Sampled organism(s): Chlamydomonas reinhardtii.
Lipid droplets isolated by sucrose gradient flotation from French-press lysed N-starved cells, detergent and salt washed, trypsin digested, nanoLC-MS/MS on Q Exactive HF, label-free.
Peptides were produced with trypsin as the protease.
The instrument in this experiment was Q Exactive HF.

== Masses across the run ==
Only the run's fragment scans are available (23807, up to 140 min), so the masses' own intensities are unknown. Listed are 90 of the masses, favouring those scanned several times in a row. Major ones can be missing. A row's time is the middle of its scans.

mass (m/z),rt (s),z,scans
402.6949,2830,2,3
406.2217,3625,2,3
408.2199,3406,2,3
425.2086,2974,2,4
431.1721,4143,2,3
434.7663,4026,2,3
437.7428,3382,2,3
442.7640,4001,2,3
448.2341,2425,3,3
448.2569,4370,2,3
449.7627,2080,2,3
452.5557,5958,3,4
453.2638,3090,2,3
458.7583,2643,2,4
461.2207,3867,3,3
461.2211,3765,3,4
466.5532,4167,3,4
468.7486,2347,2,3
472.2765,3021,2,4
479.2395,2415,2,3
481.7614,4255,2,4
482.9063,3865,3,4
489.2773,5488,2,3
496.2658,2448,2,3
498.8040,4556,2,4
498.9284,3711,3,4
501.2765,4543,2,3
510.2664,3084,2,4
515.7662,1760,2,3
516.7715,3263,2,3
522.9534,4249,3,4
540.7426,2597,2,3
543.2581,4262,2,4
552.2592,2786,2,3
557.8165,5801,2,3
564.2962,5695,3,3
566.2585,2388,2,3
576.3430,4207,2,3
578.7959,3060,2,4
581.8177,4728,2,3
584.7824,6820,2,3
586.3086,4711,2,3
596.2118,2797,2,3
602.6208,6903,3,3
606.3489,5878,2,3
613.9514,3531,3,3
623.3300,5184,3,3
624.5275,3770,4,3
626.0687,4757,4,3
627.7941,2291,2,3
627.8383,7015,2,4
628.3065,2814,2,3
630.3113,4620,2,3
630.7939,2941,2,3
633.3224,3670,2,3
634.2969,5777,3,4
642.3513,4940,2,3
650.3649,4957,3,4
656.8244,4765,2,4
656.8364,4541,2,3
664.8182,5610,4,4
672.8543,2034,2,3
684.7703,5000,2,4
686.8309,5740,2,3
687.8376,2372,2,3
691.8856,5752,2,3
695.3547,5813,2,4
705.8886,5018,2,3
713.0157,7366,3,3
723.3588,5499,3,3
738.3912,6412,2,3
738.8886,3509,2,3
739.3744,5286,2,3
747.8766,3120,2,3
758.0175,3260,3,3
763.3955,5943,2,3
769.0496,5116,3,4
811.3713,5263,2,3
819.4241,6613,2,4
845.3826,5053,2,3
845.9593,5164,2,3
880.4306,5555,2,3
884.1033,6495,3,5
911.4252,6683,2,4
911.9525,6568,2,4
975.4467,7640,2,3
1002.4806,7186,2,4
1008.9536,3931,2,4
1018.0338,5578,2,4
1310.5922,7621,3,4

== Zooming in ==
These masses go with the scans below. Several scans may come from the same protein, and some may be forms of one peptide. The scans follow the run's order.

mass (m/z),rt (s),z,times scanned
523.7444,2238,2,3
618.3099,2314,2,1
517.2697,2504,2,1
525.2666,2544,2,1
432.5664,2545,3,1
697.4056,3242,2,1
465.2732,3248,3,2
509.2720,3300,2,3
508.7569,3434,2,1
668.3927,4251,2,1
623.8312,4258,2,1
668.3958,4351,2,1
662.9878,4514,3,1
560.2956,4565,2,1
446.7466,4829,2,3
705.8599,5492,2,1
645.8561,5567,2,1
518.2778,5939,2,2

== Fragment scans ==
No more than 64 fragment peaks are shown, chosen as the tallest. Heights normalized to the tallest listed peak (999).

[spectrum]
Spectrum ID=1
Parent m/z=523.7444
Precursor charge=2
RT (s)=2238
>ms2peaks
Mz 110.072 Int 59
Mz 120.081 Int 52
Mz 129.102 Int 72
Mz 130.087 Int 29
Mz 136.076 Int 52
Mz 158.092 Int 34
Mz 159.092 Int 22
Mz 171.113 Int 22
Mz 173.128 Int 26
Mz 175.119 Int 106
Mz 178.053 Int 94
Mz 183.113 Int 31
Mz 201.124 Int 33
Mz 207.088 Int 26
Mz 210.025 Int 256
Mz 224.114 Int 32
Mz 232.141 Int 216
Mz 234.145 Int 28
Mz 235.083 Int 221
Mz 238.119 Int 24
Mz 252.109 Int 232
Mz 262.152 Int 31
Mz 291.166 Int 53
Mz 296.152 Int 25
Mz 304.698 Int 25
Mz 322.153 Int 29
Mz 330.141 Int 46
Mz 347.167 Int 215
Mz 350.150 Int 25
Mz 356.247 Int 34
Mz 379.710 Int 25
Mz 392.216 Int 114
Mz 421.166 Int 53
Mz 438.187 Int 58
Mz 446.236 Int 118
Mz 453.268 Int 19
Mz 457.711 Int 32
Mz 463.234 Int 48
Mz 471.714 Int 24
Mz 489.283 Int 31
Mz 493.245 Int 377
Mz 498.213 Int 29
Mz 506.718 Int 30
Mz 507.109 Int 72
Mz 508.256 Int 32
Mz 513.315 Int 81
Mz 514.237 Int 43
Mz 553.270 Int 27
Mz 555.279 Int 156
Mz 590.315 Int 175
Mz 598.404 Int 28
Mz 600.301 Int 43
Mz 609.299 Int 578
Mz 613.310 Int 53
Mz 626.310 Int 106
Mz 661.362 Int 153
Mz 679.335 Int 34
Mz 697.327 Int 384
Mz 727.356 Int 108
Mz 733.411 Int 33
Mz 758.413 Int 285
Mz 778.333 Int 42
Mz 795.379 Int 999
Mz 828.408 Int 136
Possible identities: {"NHWYVN[Deamidated]GR": "99%"}
Fragment assignments: imm(H) at 110.072 | imm(Y) at 136.076 | y1-NH3+ at 158.092 | imm(W) at 159.092 | y1+ at 175.119 | a2+ at 224.114 | y2+ at 232.141 | b2-NH3+ at 235.083 | b2+ at 252.109 | internal WY-CO at 322.153 | y3-NH3+ at 330.141 | y3+ at 347.167 | internal WY at 350.150 | b3-NH3+ at 421.166 | b3+ at 438.187 | y4+ at 446.236 | y5+ at 609.299 | y6+ at 795.379

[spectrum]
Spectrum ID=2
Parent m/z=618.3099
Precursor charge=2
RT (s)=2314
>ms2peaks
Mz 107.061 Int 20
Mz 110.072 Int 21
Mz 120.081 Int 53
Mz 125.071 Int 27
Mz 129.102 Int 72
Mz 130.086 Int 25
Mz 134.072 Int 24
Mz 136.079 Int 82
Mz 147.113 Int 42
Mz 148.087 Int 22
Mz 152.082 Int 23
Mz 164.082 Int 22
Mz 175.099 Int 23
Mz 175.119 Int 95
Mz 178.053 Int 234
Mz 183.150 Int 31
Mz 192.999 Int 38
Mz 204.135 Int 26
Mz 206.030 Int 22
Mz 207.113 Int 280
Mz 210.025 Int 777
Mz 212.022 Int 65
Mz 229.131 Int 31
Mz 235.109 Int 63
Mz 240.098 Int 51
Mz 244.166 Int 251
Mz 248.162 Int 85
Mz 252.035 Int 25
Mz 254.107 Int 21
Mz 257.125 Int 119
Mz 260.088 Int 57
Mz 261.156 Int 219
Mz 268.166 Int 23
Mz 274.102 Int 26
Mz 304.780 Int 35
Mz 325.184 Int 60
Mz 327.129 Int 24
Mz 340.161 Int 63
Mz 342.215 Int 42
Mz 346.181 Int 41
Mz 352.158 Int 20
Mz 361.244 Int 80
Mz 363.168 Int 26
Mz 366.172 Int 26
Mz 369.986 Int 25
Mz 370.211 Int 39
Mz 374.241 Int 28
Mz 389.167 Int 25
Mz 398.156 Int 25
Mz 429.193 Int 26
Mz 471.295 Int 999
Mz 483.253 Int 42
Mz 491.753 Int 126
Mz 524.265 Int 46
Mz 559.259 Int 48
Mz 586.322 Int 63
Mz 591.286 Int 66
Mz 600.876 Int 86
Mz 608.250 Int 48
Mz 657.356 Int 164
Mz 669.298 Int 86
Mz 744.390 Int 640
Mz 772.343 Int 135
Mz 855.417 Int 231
Possible identities: {"SFQQSADPIGGK isolated at M+1": "99%"}
Fragment assignments: imm(F) at 120.081 | y1-H2O+ at 129.102 | y1-NH3+ at 130.086 | y1+ at 147.113 | y2+ at 204.135 | a2+ at 207.113 | internal QQ-CO at 229.131 | b2+ at 235.109 | internal QQ at 257.125 | y3+ at 261.156 | internal PIG at 268.166 | internal SAD at 274.102 | b3+ at 363.168 | y4+ at 374.241 | y5+ at 471.295 | y10-H2O++ at 491.753 | y6+ at 586.322 | y7+ at 657.356 | y8+ at 744.390 | y9-NH3+ at 855.417

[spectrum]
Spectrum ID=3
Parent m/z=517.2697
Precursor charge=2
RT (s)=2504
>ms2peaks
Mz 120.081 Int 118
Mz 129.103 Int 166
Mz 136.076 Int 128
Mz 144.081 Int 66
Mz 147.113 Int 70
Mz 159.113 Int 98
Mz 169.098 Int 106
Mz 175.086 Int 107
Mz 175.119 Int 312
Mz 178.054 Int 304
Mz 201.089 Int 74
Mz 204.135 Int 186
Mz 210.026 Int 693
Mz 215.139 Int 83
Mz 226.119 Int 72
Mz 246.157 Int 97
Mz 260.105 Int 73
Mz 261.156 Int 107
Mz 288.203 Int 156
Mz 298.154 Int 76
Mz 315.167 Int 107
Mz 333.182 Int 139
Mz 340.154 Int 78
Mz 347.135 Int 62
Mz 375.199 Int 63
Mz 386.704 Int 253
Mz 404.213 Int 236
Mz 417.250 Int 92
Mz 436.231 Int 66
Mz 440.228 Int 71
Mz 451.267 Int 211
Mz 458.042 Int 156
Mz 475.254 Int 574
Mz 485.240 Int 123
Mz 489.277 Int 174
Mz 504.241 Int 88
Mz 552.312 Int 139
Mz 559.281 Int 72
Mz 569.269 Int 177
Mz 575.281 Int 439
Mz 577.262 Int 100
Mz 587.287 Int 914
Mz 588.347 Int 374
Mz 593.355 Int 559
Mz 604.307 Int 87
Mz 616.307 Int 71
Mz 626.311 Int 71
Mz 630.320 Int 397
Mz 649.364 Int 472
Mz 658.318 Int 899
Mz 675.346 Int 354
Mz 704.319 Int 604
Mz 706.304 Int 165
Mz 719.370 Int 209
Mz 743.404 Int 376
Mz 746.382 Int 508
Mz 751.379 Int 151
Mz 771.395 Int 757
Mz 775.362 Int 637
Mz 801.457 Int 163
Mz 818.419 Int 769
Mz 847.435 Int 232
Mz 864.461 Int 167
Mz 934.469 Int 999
Possible identities: {"VSGW[Oxidation]LAAEGK": "75%", "something else": "25%"}
Fragment assignments: y1-H2O+ at 129.103 | y1+ at 147.113 | a2+ at 159.113 | b2-H2O+ at 169.098 | y2+ at 204.135 | b3-H2O+ at 226.119 | y3-H2O+ at 315.167 | y3+ at 333.182 | internal SGW[Oxidation] at 347.135 | y7-H2O++ at 386.704 | y4+ at 404.213 | y5+ at 475.254 | b5+ at 559.281 | y6+ at 588.347 | b6+ at 630.320 | y8+ at 847.435 | y9+ at 934.469

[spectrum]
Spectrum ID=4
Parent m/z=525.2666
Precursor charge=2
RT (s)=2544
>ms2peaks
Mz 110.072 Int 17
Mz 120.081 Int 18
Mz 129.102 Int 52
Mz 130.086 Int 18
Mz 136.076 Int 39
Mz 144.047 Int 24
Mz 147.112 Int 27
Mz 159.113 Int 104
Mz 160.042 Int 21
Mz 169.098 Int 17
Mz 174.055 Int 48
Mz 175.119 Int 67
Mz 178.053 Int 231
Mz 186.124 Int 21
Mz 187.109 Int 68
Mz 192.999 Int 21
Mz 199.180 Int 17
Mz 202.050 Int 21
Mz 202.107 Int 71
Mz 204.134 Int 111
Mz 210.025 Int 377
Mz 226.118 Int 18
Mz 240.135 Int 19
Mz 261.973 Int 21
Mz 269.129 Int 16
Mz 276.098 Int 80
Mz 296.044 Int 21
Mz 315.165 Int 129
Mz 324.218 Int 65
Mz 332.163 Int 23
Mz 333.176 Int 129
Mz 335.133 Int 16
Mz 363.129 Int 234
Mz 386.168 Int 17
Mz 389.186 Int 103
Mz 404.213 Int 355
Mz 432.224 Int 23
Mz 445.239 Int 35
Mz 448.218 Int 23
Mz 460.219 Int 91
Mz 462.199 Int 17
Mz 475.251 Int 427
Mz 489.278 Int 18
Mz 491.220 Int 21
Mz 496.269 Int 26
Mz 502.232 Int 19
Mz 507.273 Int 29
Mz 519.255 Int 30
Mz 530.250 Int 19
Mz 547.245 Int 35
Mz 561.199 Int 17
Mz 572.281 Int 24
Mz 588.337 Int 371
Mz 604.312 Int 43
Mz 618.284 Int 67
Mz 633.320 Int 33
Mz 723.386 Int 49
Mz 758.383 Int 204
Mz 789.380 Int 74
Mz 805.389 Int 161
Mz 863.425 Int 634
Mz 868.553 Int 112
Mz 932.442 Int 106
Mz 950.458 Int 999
Possible identities: {"VSGW[Dioxidation]LAAEGK": "90%"}
Fragment assignments: y1-H2O+ at 129.102 | y1-NH3+ at 130.086 | y1+ at 147.112 | a2+ at 159.113 | b2-H2O+ at 169.098 | y2-H2O+ at 186.124 | b2+ at 187.109 | y2+ at 204.134 | b3-H2O+ at 226.118 | internal GW[Dioxidation] at 276.098 | y3-H2O+ at 315.165 | internal W[Dioxidation]L at 332.163 | y3+ at 333.176 | internal SGW[Dioxidation] at 363.129 | y4+ at 404.213 | y8++ at 432.224 | internal GW[Dioxidation]LA at 460.219 | b4+ at 462.199 | y5+ at 475.251 | y6+ at 588.337 | y7-NH3+ at 789.380 | y8+ at 863.425 | y9-H2O+ at 932.442 | y9+ at 950.458

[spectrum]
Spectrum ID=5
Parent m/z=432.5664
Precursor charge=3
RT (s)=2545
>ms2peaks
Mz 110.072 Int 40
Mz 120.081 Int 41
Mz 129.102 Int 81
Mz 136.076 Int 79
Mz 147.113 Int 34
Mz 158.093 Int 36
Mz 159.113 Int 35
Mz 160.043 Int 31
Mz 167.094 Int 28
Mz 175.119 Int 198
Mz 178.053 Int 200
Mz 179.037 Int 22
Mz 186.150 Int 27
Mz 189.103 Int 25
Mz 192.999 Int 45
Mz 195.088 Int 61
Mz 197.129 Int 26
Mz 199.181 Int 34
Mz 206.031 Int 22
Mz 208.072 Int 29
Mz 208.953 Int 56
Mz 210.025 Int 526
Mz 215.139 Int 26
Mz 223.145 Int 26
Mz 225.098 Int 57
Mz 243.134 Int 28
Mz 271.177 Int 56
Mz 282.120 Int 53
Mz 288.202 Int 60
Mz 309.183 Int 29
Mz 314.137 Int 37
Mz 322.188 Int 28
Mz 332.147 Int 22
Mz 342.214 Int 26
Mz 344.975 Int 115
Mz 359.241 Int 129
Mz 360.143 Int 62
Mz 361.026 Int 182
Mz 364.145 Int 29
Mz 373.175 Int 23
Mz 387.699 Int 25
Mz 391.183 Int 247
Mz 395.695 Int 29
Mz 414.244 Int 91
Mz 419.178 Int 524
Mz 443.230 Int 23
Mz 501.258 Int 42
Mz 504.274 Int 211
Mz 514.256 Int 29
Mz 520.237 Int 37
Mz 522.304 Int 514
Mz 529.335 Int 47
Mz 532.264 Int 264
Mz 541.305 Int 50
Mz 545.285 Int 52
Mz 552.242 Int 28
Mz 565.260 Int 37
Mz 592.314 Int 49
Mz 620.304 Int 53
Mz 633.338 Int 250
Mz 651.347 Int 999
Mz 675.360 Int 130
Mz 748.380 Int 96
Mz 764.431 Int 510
Possible identities: {"SHGHIIEYALR": "99%"}
Fragment assignments: imm(H) at 110.072 | imm(Y) at 136.076 | y1-NH3+ at 158.093 | internal HG-CO at 167.094 | y1+ at 175.119 | internal HG at 195.088 | internal IE-CO at 215.139 | b2+ at 225.098 | internal IE at 243.134 | y2-NH3+ at 271.177 | b3+ at 282.120 | y2+ at 288.202 | internal HGH at 332.147 | y3-NH3+ at 342.214 | y3+ at 359.241 | b7++ at 387.699 | a4+ at 391.183 | b4+ at 419.178 | b5-H2O+ at 514.256 | y4+ at 522.304 | b5+ at 532.264 | y5-H2O+ at 633.338 | y5+ at 651.347 | y6+ at 764.431

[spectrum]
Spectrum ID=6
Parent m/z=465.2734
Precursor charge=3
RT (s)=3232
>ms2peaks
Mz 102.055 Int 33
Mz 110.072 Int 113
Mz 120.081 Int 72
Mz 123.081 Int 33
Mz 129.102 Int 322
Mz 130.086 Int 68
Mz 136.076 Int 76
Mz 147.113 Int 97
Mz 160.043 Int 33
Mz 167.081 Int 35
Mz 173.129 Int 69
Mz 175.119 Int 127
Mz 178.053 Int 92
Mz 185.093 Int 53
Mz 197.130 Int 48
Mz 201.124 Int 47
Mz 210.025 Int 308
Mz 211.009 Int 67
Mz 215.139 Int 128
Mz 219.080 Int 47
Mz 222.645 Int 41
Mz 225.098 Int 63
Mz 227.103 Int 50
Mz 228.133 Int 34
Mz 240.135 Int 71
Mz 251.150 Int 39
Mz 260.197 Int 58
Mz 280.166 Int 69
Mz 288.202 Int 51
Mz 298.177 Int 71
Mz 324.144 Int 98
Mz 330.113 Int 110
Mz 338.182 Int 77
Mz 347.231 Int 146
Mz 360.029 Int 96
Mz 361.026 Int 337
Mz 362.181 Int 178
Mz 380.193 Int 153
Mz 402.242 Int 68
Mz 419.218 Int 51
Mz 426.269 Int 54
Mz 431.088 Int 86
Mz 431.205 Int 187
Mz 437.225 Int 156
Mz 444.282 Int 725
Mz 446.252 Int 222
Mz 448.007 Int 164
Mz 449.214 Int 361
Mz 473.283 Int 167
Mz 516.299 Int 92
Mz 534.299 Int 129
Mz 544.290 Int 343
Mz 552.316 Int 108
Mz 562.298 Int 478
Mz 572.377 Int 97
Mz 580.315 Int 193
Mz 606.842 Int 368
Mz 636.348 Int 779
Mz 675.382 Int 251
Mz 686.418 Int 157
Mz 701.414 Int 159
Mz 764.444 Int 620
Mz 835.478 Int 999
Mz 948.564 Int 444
Possible identities: {"ELHSLLEKPSLK": "99%"}
Fragment assignments: a1+ at 102.055 | imm(H) at 110.072 | y1-H2O+ at 129.102 | y1-NH3+ at 130.086 | y1+ at 147.113 | a2+ at 215.139 | y4++ at 222.645 | y2+ at 260.197 | internal PSL-H2O at 280.166 | internal PSL at 298.177 | internal LHS at 338.182 | y3+ at 347.231 | b3-H2O+ at 362.181 | b3+ at 380.193 | y4-H2O+ at 426.269 | y4+ at 444.282 | b4-H2O+ at 449.214 | a5+ at 552.316 | b5-H2O+ at 562.298 | y5+ at 572.377 | b5+ at 580.315 | b6-H2O+ at 675.382 | y6+ at 701.414

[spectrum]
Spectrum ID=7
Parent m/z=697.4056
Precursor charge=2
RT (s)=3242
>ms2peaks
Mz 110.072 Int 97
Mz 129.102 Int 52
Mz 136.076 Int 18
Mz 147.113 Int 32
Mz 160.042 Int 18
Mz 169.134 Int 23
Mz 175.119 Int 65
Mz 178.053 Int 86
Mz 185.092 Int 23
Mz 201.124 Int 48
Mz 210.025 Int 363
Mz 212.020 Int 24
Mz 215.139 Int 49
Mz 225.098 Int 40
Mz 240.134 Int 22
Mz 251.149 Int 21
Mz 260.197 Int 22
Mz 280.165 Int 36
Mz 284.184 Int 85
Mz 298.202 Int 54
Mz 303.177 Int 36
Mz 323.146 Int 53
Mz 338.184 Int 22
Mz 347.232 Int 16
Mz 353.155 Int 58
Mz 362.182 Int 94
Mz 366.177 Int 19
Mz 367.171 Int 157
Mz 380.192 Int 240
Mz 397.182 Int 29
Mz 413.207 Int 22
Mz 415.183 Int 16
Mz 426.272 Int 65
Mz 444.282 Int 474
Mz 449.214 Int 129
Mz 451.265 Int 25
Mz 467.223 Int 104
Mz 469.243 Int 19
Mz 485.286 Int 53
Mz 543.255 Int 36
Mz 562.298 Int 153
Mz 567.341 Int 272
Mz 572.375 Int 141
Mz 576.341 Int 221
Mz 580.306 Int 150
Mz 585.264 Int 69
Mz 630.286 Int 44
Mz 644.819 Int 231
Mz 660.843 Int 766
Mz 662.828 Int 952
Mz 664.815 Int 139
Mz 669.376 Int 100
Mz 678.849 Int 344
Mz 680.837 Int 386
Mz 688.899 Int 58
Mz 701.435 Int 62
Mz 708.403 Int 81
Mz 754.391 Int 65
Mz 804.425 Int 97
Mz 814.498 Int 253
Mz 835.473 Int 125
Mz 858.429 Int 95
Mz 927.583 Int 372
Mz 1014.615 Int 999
Same neutral mass as scan 6, at another charge and at about the same time. Recurring here: that scan's b3+, b5+, y1+, y2+, y3+, y4+ and y5+.
Possible identities: {"ELHSLLEKPSLK": "99%"}
Fragment assignments: imm(H) at 110.072 | y1-H2O+ at 129.102 | y1+ at 147.113 | internal PS at 185.092 | internal SL at 201.124 | a2+ at 215.139 | internal HS at 225.098 | internal LH at 251.149 | y2+ at 260.197 | internal LHS at 338.184 | y3+ at 347.232 | b3-H2O+ at 362.182 | b3+ at 380.192 | y4-H2O+ at 426.272 | y4+ at 444.282 | b4-H2O+ at 449.214 | internal LHSL at 451.265 | b4+ at 467.223 | b5-H2O+ at 562.298 | y10-H2O++ at 567.341 | y5+ at 572.375 | y10++ at 576.341 | b5+ at 580.306 | b7-H2O+ at 804.425 | y7+ at 814.498 | y8+ at 927.583 | y9+ at 1014.615

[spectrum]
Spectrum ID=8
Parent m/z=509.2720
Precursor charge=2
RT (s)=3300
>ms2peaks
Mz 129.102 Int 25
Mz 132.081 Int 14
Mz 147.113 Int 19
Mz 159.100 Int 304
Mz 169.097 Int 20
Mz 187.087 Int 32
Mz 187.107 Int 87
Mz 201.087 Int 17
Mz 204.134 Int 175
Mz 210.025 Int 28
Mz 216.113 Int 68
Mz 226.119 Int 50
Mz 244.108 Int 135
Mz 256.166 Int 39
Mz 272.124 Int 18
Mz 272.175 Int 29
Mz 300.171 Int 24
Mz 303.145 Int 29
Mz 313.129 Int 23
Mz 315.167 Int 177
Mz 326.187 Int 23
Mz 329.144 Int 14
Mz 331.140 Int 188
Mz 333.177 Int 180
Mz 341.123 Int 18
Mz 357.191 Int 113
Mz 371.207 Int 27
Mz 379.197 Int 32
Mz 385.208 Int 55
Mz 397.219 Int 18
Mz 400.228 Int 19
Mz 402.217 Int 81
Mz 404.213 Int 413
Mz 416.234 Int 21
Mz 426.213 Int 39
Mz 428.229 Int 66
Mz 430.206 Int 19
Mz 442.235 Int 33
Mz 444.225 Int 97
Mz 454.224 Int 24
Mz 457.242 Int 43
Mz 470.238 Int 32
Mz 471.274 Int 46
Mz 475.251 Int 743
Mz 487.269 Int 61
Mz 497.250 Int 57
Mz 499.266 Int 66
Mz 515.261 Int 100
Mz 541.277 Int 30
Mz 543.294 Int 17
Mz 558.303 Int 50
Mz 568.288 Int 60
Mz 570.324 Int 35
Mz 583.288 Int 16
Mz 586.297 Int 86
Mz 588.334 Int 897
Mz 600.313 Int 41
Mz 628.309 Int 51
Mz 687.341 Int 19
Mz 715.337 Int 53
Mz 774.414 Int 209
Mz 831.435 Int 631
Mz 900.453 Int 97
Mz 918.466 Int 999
Against scan 4, this peptide measures about 31.99 Da lighter. The peaks in common include that scan's b2+, y1+, y2+, y3+, y4+, y5+ and y6+. Shifted by that mass: scan 4's b4+ to 430.206, y8+ to 831.435, y9+ to 918.466.
Possible identities: {"VSGWLAAEGK": "99%"}
Fragment assignments: y1-H2O+ at 129.102 | y1+ at 147.113 | b2-H2O+ at 169.097 | b2+ at 187.107 | internal AE at 201.087 | y2+ at 204.134 | internal GW-CO at 216.113 | b3-H2O+ at 226.119 | internal GW at 244.108 | internal LAA at 256.166 | internal AAE at 272.124 | internal WL-CO at 272.175 | internal WL at 300.171 | internal SGW-H2O at 313.129 | y3-H2O+ at 315.167 | internal AAEG at 329.144 | internal SGW at 331.140 | y3+ at 333.177 | internal GWL at 357.191 | internal WLA at 371.207 | y7-NH3++ at 379.197 | internal LAAE at 385.208 | y4+ at 404.213 | internal GWLA at 428.229 | b4+ at 430.206 | internal SGWL at 444.225 | y5-H2O+ at 457.242 | y5+ at 475.251 | b5+ at 543.294 | y6-H2O+ at 570.324 | y6+ at 588.334 | y7+ at 774.414 | y8+ at 831.435 | y9-H2O+ at 900.453 | y9+ at 918.466

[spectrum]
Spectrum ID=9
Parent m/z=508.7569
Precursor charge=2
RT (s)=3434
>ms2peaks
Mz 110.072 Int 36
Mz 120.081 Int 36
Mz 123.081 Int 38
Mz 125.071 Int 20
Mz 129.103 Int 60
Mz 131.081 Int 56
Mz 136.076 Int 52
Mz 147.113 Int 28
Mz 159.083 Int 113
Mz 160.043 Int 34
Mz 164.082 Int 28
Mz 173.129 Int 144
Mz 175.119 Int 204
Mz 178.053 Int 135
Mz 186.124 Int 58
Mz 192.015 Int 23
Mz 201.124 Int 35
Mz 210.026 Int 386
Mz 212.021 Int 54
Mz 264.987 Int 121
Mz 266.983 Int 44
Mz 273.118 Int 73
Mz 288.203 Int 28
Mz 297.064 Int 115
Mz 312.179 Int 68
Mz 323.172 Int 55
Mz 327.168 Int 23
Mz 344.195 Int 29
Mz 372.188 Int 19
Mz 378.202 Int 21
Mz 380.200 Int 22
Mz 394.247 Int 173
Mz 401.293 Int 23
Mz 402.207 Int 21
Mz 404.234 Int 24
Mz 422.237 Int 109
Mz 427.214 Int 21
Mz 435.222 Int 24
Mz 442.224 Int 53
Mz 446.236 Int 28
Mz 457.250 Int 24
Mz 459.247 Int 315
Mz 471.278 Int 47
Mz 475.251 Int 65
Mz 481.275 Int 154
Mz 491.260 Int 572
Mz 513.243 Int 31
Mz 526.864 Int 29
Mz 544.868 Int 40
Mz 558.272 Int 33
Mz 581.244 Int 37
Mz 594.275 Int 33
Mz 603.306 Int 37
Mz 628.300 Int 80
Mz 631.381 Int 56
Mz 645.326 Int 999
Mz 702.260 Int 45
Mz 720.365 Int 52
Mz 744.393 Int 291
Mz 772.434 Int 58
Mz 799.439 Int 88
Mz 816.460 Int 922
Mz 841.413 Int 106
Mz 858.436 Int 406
Possible identities: {"SANVWFHR": "99%"}
Fragment assignments: imm(H) at 110.072 | imm(F) at 120.081 | a2+ at 131.081 | y1+ at 175.119 | b3+ at 273.118 | y2+ at 312.179 | a4+ at 344.195 | b4+ at 372.188 | y3-NH3+ at 442.224 | y3+ at 459.247 | b5+ at 558.272 | y4-NH3+ at 628.300 | y4+ at 645.326 | y5+ at 744.393 | y6-NH3+ at 841.413 | y6+ at 858.436

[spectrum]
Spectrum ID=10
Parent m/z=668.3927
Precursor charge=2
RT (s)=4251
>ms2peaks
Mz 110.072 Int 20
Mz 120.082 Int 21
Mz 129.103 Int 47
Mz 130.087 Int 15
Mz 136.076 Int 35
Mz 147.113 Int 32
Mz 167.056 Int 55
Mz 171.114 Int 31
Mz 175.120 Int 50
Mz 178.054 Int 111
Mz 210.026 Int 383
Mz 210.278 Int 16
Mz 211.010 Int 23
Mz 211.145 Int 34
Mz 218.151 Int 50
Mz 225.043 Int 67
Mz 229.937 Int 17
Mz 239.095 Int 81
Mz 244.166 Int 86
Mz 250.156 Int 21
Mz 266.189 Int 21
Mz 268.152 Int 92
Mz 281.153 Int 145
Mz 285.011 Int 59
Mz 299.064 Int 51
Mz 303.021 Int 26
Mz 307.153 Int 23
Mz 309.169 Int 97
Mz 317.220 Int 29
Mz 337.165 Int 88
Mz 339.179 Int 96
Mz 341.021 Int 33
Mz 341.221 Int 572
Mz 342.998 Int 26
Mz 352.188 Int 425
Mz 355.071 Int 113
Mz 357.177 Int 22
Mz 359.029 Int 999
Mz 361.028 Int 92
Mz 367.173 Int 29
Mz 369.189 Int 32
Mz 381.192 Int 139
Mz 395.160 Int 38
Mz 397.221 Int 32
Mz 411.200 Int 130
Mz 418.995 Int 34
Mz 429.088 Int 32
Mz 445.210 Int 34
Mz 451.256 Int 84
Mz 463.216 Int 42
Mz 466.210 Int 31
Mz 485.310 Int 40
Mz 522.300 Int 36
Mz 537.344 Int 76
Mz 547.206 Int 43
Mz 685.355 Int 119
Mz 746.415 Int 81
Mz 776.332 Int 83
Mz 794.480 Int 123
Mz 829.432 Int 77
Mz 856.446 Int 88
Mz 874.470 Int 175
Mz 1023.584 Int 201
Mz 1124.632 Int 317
Possible identities: {"LPTSAASGLPVPPK isolated at M+1": "90%"}
Fragment assignments: y1-H2O+ at 129.103 | y1-NH3+ at 130.087 | y1+ at 147.113 | b2+ at 211.145 | y2+ at 244.166 | y3+ at 341.221 | internal PTSA at 357.177 | y5+ at 537.344 | b8+ at 685.355 | y8+ at 794.480 | y11+ at 1023.584 | y12+ at 1124.632

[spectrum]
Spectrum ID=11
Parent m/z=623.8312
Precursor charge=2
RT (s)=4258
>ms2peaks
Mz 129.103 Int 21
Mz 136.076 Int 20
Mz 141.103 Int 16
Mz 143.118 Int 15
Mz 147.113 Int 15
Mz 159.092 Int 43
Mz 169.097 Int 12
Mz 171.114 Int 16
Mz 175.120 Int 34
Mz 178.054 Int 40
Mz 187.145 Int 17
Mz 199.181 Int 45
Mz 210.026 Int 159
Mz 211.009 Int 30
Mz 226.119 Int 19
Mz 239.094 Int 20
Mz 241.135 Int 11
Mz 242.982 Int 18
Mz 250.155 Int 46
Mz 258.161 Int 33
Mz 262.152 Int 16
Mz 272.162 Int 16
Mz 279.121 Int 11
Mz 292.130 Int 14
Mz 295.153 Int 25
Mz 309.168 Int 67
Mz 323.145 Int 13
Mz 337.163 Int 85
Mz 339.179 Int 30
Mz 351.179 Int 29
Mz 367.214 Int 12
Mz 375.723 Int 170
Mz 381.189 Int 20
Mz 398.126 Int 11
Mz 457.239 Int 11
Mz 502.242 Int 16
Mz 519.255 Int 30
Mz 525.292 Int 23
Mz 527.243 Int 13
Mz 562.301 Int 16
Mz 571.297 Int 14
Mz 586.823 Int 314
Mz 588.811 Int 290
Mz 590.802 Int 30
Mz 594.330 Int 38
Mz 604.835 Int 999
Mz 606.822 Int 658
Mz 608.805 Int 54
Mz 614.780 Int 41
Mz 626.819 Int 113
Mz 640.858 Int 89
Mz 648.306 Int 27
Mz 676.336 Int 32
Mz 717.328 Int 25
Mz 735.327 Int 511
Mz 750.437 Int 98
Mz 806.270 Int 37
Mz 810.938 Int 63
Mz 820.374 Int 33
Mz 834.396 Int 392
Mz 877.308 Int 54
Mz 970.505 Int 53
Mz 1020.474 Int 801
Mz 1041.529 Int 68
Possible identities: {"LIWVSEQESR": "90%"}
Fragment assignments: imm(W) at 159.092 | y1+ at 175.120 | a2+ at 199.181 | y2+ at 262.152 | y4+ at 519.255 | y5+ at 648.306 | y6-H2O+ at 717.328 | y6+ at 735.327 | y7+ at 834.396 | y8+ at 1020.474

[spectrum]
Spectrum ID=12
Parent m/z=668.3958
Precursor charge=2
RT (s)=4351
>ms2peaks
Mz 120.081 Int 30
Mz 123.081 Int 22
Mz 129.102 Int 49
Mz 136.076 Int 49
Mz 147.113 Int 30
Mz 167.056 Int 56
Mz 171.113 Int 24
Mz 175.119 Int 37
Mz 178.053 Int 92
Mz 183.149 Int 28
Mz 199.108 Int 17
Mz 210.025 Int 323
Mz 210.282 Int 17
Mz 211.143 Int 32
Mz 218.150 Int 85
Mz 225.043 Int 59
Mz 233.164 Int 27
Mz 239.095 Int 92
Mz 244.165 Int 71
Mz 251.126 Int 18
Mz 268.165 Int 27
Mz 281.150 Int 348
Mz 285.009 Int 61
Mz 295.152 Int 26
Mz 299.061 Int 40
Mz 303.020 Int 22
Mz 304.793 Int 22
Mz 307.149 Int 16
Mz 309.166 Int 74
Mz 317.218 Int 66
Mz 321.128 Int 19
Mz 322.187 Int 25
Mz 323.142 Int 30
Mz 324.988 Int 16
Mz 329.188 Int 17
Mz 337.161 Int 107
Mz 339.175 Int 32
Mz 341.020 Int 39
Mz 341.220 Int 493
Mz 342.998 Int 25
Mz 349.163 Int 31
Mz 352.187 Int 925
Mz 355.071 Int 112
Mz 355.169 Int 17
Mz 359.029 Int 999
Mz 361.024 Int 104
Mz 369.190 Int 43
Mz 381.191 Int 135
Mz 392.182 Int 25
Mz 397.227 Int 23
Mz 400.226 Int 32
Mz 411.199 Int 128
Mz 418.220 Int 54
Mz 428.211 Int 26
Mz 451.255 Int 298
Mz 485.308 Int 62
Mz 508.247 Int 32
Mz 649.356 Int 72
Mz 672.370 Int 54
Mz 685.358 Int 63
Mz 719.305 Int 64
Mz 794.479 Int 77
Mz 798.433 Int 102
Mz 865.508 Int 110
Possible identities: {"LPTSAASGLPVPPK isolated at M+1": "90%"}
Fragment assignments: y1-H2O+ at 129.102 | y1+ at 147.113 | a2+ at 183.149 | b2+ at 211.143 | y2+ at 244.165 | y3+ at 341.220 | b8+ at 685.358 | y8+ at 794.479 | b9+ at 798.433 | y9+ at 865.508

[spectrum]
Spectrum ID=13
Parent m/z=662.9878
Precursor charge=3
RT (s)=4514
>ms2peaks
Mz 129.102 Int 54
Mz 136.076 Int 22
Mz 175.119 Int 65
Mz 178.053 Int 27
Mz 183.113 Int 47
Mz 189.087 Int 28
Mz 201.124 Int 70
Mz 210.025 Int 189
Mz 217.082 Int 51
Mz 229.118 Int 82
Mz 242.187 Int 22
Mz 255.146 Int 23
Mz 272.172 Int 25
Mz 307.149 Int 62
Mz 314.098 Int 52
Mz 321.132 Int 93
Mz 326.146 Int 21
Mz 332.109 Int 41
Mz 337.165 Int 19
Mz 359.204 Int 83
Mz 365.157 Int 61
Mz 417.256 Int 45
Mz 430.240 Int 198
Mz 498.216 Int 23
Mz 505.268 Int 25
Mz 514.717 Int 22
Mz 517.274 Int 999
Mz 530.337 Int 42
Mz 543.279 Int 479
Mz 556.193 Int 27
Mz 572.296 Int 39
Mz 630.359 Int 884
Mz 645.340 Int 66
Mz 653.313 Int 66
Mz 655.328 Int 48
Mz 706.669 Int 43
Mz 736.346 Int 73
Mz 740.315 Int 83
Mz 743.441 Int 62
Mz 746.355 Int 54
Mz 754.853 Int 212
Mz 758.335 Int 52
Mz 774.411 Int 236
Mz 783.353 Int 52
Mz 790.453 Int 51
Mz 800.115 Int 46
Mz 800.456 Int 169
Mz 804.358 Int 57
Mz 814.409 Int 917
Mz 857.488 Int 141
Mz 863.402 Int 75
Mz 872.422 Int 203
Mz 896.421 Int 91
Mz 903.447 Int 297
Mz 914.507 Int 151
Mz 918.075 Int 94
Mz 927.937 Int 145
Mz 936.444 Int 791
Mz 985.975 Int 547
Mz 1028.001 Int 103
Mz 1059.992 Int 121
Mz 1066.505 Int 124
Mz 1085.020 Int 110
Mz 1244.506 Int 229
Possible identities: {"GGTGADDALGGGGSGGGLLSASPR": "90%"}
Fragment assignments: y1+ at 175.119 | y2-NH3+ at 255.146 | y2+ at 272.172 | b5-H2O+ at 326.146 | y3+ at 359.204 | y4+ at 430.240 | y5+ at 517.274 | b7-H2O+ at 556.193 | y6+ at 630.359 | b9-H2O+ at 740.315 | y7+ at 743.441 | b9+ at 758.335 | y8+ at 800.456 | y9+ at 857.488 | y10+ at 914.507 | b17+ at 1244.506

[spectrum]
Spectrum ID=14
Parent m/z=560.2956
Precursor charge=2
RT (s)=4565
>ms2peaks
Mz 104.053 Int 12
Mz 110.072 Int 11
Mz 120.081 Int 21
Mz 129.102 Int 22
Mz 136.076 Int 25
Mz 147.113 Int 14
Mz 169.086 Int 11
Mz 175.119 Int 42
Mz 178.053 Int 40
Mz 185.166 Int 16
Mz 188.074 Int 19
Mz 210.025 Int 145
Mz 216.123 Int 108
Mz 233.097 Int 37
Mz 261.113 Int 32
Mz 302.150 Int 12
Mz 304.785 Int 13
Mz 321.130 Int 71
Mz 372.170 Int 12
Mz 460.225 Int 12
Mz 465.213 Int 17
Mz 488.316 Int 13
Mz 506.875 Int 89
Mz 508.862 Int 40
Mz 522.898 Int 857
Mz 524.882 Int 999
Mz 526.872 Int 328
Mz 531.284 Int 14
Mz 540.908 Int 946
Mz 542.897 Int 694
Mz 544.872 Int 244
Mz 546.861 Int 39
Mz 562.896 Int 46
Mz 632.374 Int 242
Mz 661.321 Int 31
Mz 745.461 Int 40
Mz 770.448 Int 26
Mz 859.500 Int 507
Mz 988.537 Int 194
Possible identities: {"MEGGLGSSLLR": "99%"}
Fragment assignments: imm(M) at 104.053 | y1+ at 175.119 | a2+ at 233.097 | y4+ at 488.316 | y6+ at 632.374 | y7+ at 745.461 | y9+ at 859.500 | y10+ at 988.537

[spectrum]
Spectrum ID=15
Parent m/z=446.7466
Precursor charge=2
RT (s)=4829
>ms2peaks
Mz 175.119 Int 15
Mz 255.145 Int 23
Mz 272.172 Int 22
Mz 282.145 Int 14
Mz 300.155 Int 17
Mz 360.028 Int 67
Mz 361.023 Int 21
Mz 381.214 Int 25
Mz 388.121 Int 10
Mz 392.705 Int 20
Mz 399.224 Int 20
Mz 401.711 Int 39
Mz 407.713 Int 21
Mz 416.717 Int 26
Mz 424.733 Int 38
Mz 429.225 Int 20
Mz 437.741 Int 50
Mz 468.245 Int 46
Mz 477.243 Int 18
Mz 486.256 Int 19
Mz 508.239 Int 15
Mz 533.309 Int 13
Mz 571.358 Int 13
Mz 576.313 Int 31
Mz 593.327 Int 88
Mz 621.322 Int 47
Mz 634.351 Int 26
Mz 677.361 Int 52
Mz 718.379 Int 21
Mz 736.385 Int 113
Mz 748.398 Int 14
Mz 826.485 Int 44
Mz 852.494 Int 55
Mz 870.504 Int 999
Possible identities: unassigned

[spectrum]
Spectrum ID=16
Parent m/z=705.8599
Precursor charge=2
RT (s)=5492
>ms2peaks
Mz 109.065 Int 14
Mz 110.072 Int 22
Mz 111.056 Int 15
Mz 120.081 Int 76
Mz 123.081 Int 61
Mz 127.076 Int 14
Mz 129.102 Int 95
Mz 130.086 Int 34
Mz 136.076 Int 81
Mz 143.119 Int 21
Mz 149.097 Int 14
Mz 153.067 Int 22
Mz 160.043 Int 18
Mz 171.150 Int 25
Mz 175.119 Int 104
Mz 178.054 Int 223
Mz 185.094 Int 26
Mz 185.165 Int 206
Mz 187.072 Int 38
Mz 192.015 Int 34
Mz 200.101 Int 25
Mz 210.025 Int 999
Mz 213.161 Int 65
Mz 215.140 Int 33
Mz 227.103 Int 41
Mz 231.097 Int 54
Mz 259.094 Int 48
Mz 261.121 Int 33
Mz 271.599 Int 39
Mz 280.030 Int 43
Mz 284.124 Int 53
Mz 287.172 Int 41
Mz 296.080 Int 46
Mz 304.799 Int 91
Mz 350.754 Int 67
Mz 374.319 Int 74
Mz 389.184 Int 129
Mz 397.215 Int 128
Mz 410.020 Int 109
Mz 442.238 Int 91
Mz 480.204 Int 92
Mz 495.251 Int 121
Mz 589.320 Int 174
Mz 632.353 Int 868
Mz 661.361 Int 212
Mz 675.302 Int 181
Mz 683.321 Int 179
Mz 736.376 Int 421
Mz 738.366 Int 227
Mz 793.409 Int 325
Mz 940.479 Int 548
Possible identities: {"VIEEFGPELSYK": "70%", "something else": "30%"}
Fragment assignments: imm(F) at 120.081 | y1-H2O+ at 129.102 | y1-NH3+ at 130.086 | imm(Y) at 136.076 | a2+ at 185.165 | b2+ at 213.161 | internal GPE at 284.124 | y3+ at 397.215 | y6+ at 736.376 | y7+ at 793.409 | y8+ at 940.479

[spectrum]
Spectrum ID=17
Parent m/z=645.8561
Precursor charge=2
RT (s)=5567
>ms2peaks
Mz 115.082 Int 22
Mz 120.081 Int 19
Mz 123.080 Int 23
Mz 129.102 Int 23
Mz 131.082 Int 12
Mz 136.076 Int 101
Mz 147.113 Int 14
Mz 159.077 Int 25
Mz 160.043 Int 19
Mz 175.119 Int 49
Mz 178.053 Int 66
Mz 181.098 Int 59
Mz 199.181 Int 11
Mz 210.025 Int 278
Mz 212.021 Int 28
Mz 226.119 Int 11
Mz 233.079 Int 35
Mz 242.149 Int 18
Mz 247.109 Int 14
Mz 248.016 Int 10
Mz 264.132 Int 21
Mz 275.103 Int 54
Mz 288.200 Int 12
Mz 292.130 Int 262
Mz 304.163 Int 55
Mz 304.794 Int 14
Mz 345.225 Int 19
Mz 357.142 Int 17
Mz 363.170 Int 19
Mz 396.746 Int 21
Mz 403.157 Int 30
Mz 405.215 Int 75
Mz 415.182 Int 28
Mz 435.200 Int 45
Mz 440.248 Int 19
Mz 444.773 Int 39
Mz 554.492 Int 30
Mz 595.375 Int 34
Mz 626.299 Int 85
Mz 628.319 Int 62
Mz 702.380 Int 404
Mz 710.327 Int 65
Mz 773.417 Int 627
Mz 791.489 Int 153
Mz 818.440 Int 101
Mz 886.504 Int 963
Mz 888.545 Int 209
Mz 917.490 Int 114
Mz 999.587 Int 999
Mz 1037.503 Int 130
Possible identities: {"YQIIAGIVEER": "99%"}
Fragment assignments: imm(Y) at 136.076 | y1+ at 175.119 | internal QI at 242.149 | a2+ at 264.132 | b2-NH3+ at 275.103 | b2+ at 292.130 | y2+ at 304.163 | b3+ at 405.215 | y6+ at 702.380 | y7+ at 773.417 | y8+ at 886.504 | y9+ at 999.587

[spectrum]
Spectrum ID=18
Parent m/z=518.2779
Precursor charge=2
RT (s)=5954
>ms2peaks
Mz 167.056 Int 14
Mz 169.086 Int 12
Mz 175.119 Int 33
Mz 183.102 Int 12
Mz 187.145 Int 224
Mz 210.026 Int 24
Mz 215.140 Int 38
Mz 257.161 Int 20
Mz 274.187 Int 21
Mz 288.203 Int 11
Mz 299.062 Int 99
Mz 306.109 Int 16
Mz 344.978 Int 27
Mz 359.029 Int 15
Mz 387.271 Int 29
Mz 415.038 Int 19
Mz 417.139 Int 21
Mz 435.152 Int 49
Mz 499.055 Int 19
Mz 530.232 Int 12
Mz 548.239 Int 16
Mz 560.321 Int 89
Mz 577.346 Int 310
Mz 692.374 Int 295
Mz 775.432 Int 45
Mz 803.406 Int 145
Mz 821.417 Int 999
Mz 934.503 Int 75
Possible identities: {"TLEDW[Trp->Kynurenin]LVR": "90%"}
Fragment assignments: y1+ at 175.119 | a2+ at 187.145 | b2+ at 215.140 | y2-NH3+ at 257.161 | y2+ at 274.187 | internal DW[Trp->Kynurenin] at 306.109 | y3+ at 387.271 | internal EDW[Trp->Kynurenin]-H2O at 417.139 | internal EDW[Trp->Kynurenin] at 435.152 | internal LEDW[Trp->Kynurenin] at 548.239 | y4-NH3+ at 560.321 | y4+ at 577.346 | y5+ at 692.374 | y6-H2O+ at 803.406 | y6+ at 821.417 | y7+ at 934.503

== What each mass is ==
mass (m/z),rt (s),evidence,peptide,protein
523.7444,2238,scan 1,NHWYVN[Deamidated]GR,Uncharacterized protein (A0A2K3DCZ6)
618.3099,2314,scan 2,SFQQSADPIGGK isolated at M+1,DUF676 domain-containing protein (A0A2K3DRS6)
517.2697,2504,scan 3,VSGW[Oxidation]LAAEGK (uncertain),"Uncharacterized protein (A0A2K3DCZ6), if the peptide is right"
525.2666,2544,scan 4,VSGW[Dioxidation]LAAEGK,Uncharacterized protein (A0A2K3DCZ6)
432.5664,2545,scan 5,SHGHIIEYALR,DUF676 domain-containing protein (A0A2K3DRS6)
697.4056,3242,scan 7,ELHSLLEKPSLK,Uncharacterized protein (A8IR89)
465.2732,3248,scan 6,ELHSLLEKPSLK,Uncharacterized protein (A8IR89)
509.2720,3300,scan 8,VSGWLAAEGK,Uncharacterized protein (A0A2K3DCZ6)
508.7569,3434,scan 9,SANVWFHR,Uncharacterized protein (A0A2K3DCZ6)
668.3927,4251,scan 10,LPTSAASGLPVPPK isolated at M+1,DUF676 domain-containing protein (A0A2K3DRS6)
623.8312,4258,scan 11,LIWVSEQESR,Pherophorin domain-containing protein (A8IA98)
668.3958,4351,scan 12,LPTSAASGLPVPPK isolated at M+1,DUF676 domain-containing protein (A0A2K3DRS6)
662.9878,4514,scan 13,GGTGADDALGGGGSGGGLLSASPR,DUF676 domain-containing protein (A0A2K3DRS6)
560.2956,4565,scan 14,MEGGLGSSLLR,Uncharacterized protein (A0A2K3E3A6)
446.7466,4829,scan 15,no label,-
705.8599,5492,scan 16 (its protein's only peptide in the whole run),VIEEFGPELSYK (uncertain),"Uncharacterized protein (A8IC26), if the peptide is right (rests on one peptide)"
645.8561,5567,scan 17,YQIIAGIVEER,Uncharacterized protein (A8IDT3)
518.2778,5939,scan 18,TLEDW[Trp->Kynurenin]LVR,Uncharacterized protein (A0A2K3DCZ6)

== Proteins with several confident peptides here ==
- Scans 1, 4, 8, 9 and 18: 4 peptides of Uncharacterized protein (CHLRE_09g398700v5, A0A2K3DCZ6). These scans cover residues 231-240, 291-298, 303-310 and 332-339 of its 370 residues. Scan 3 may belong here too.
- Scans 2, 5, 10, 12 and 13: 4 peptides of DUF676 domain-containing protein (CHLRE_05g233850v5, A0A2K3DRS6). These scans cover residues 316-327, 772-795, 843-856 and 1021-1031 of its 1035 residues.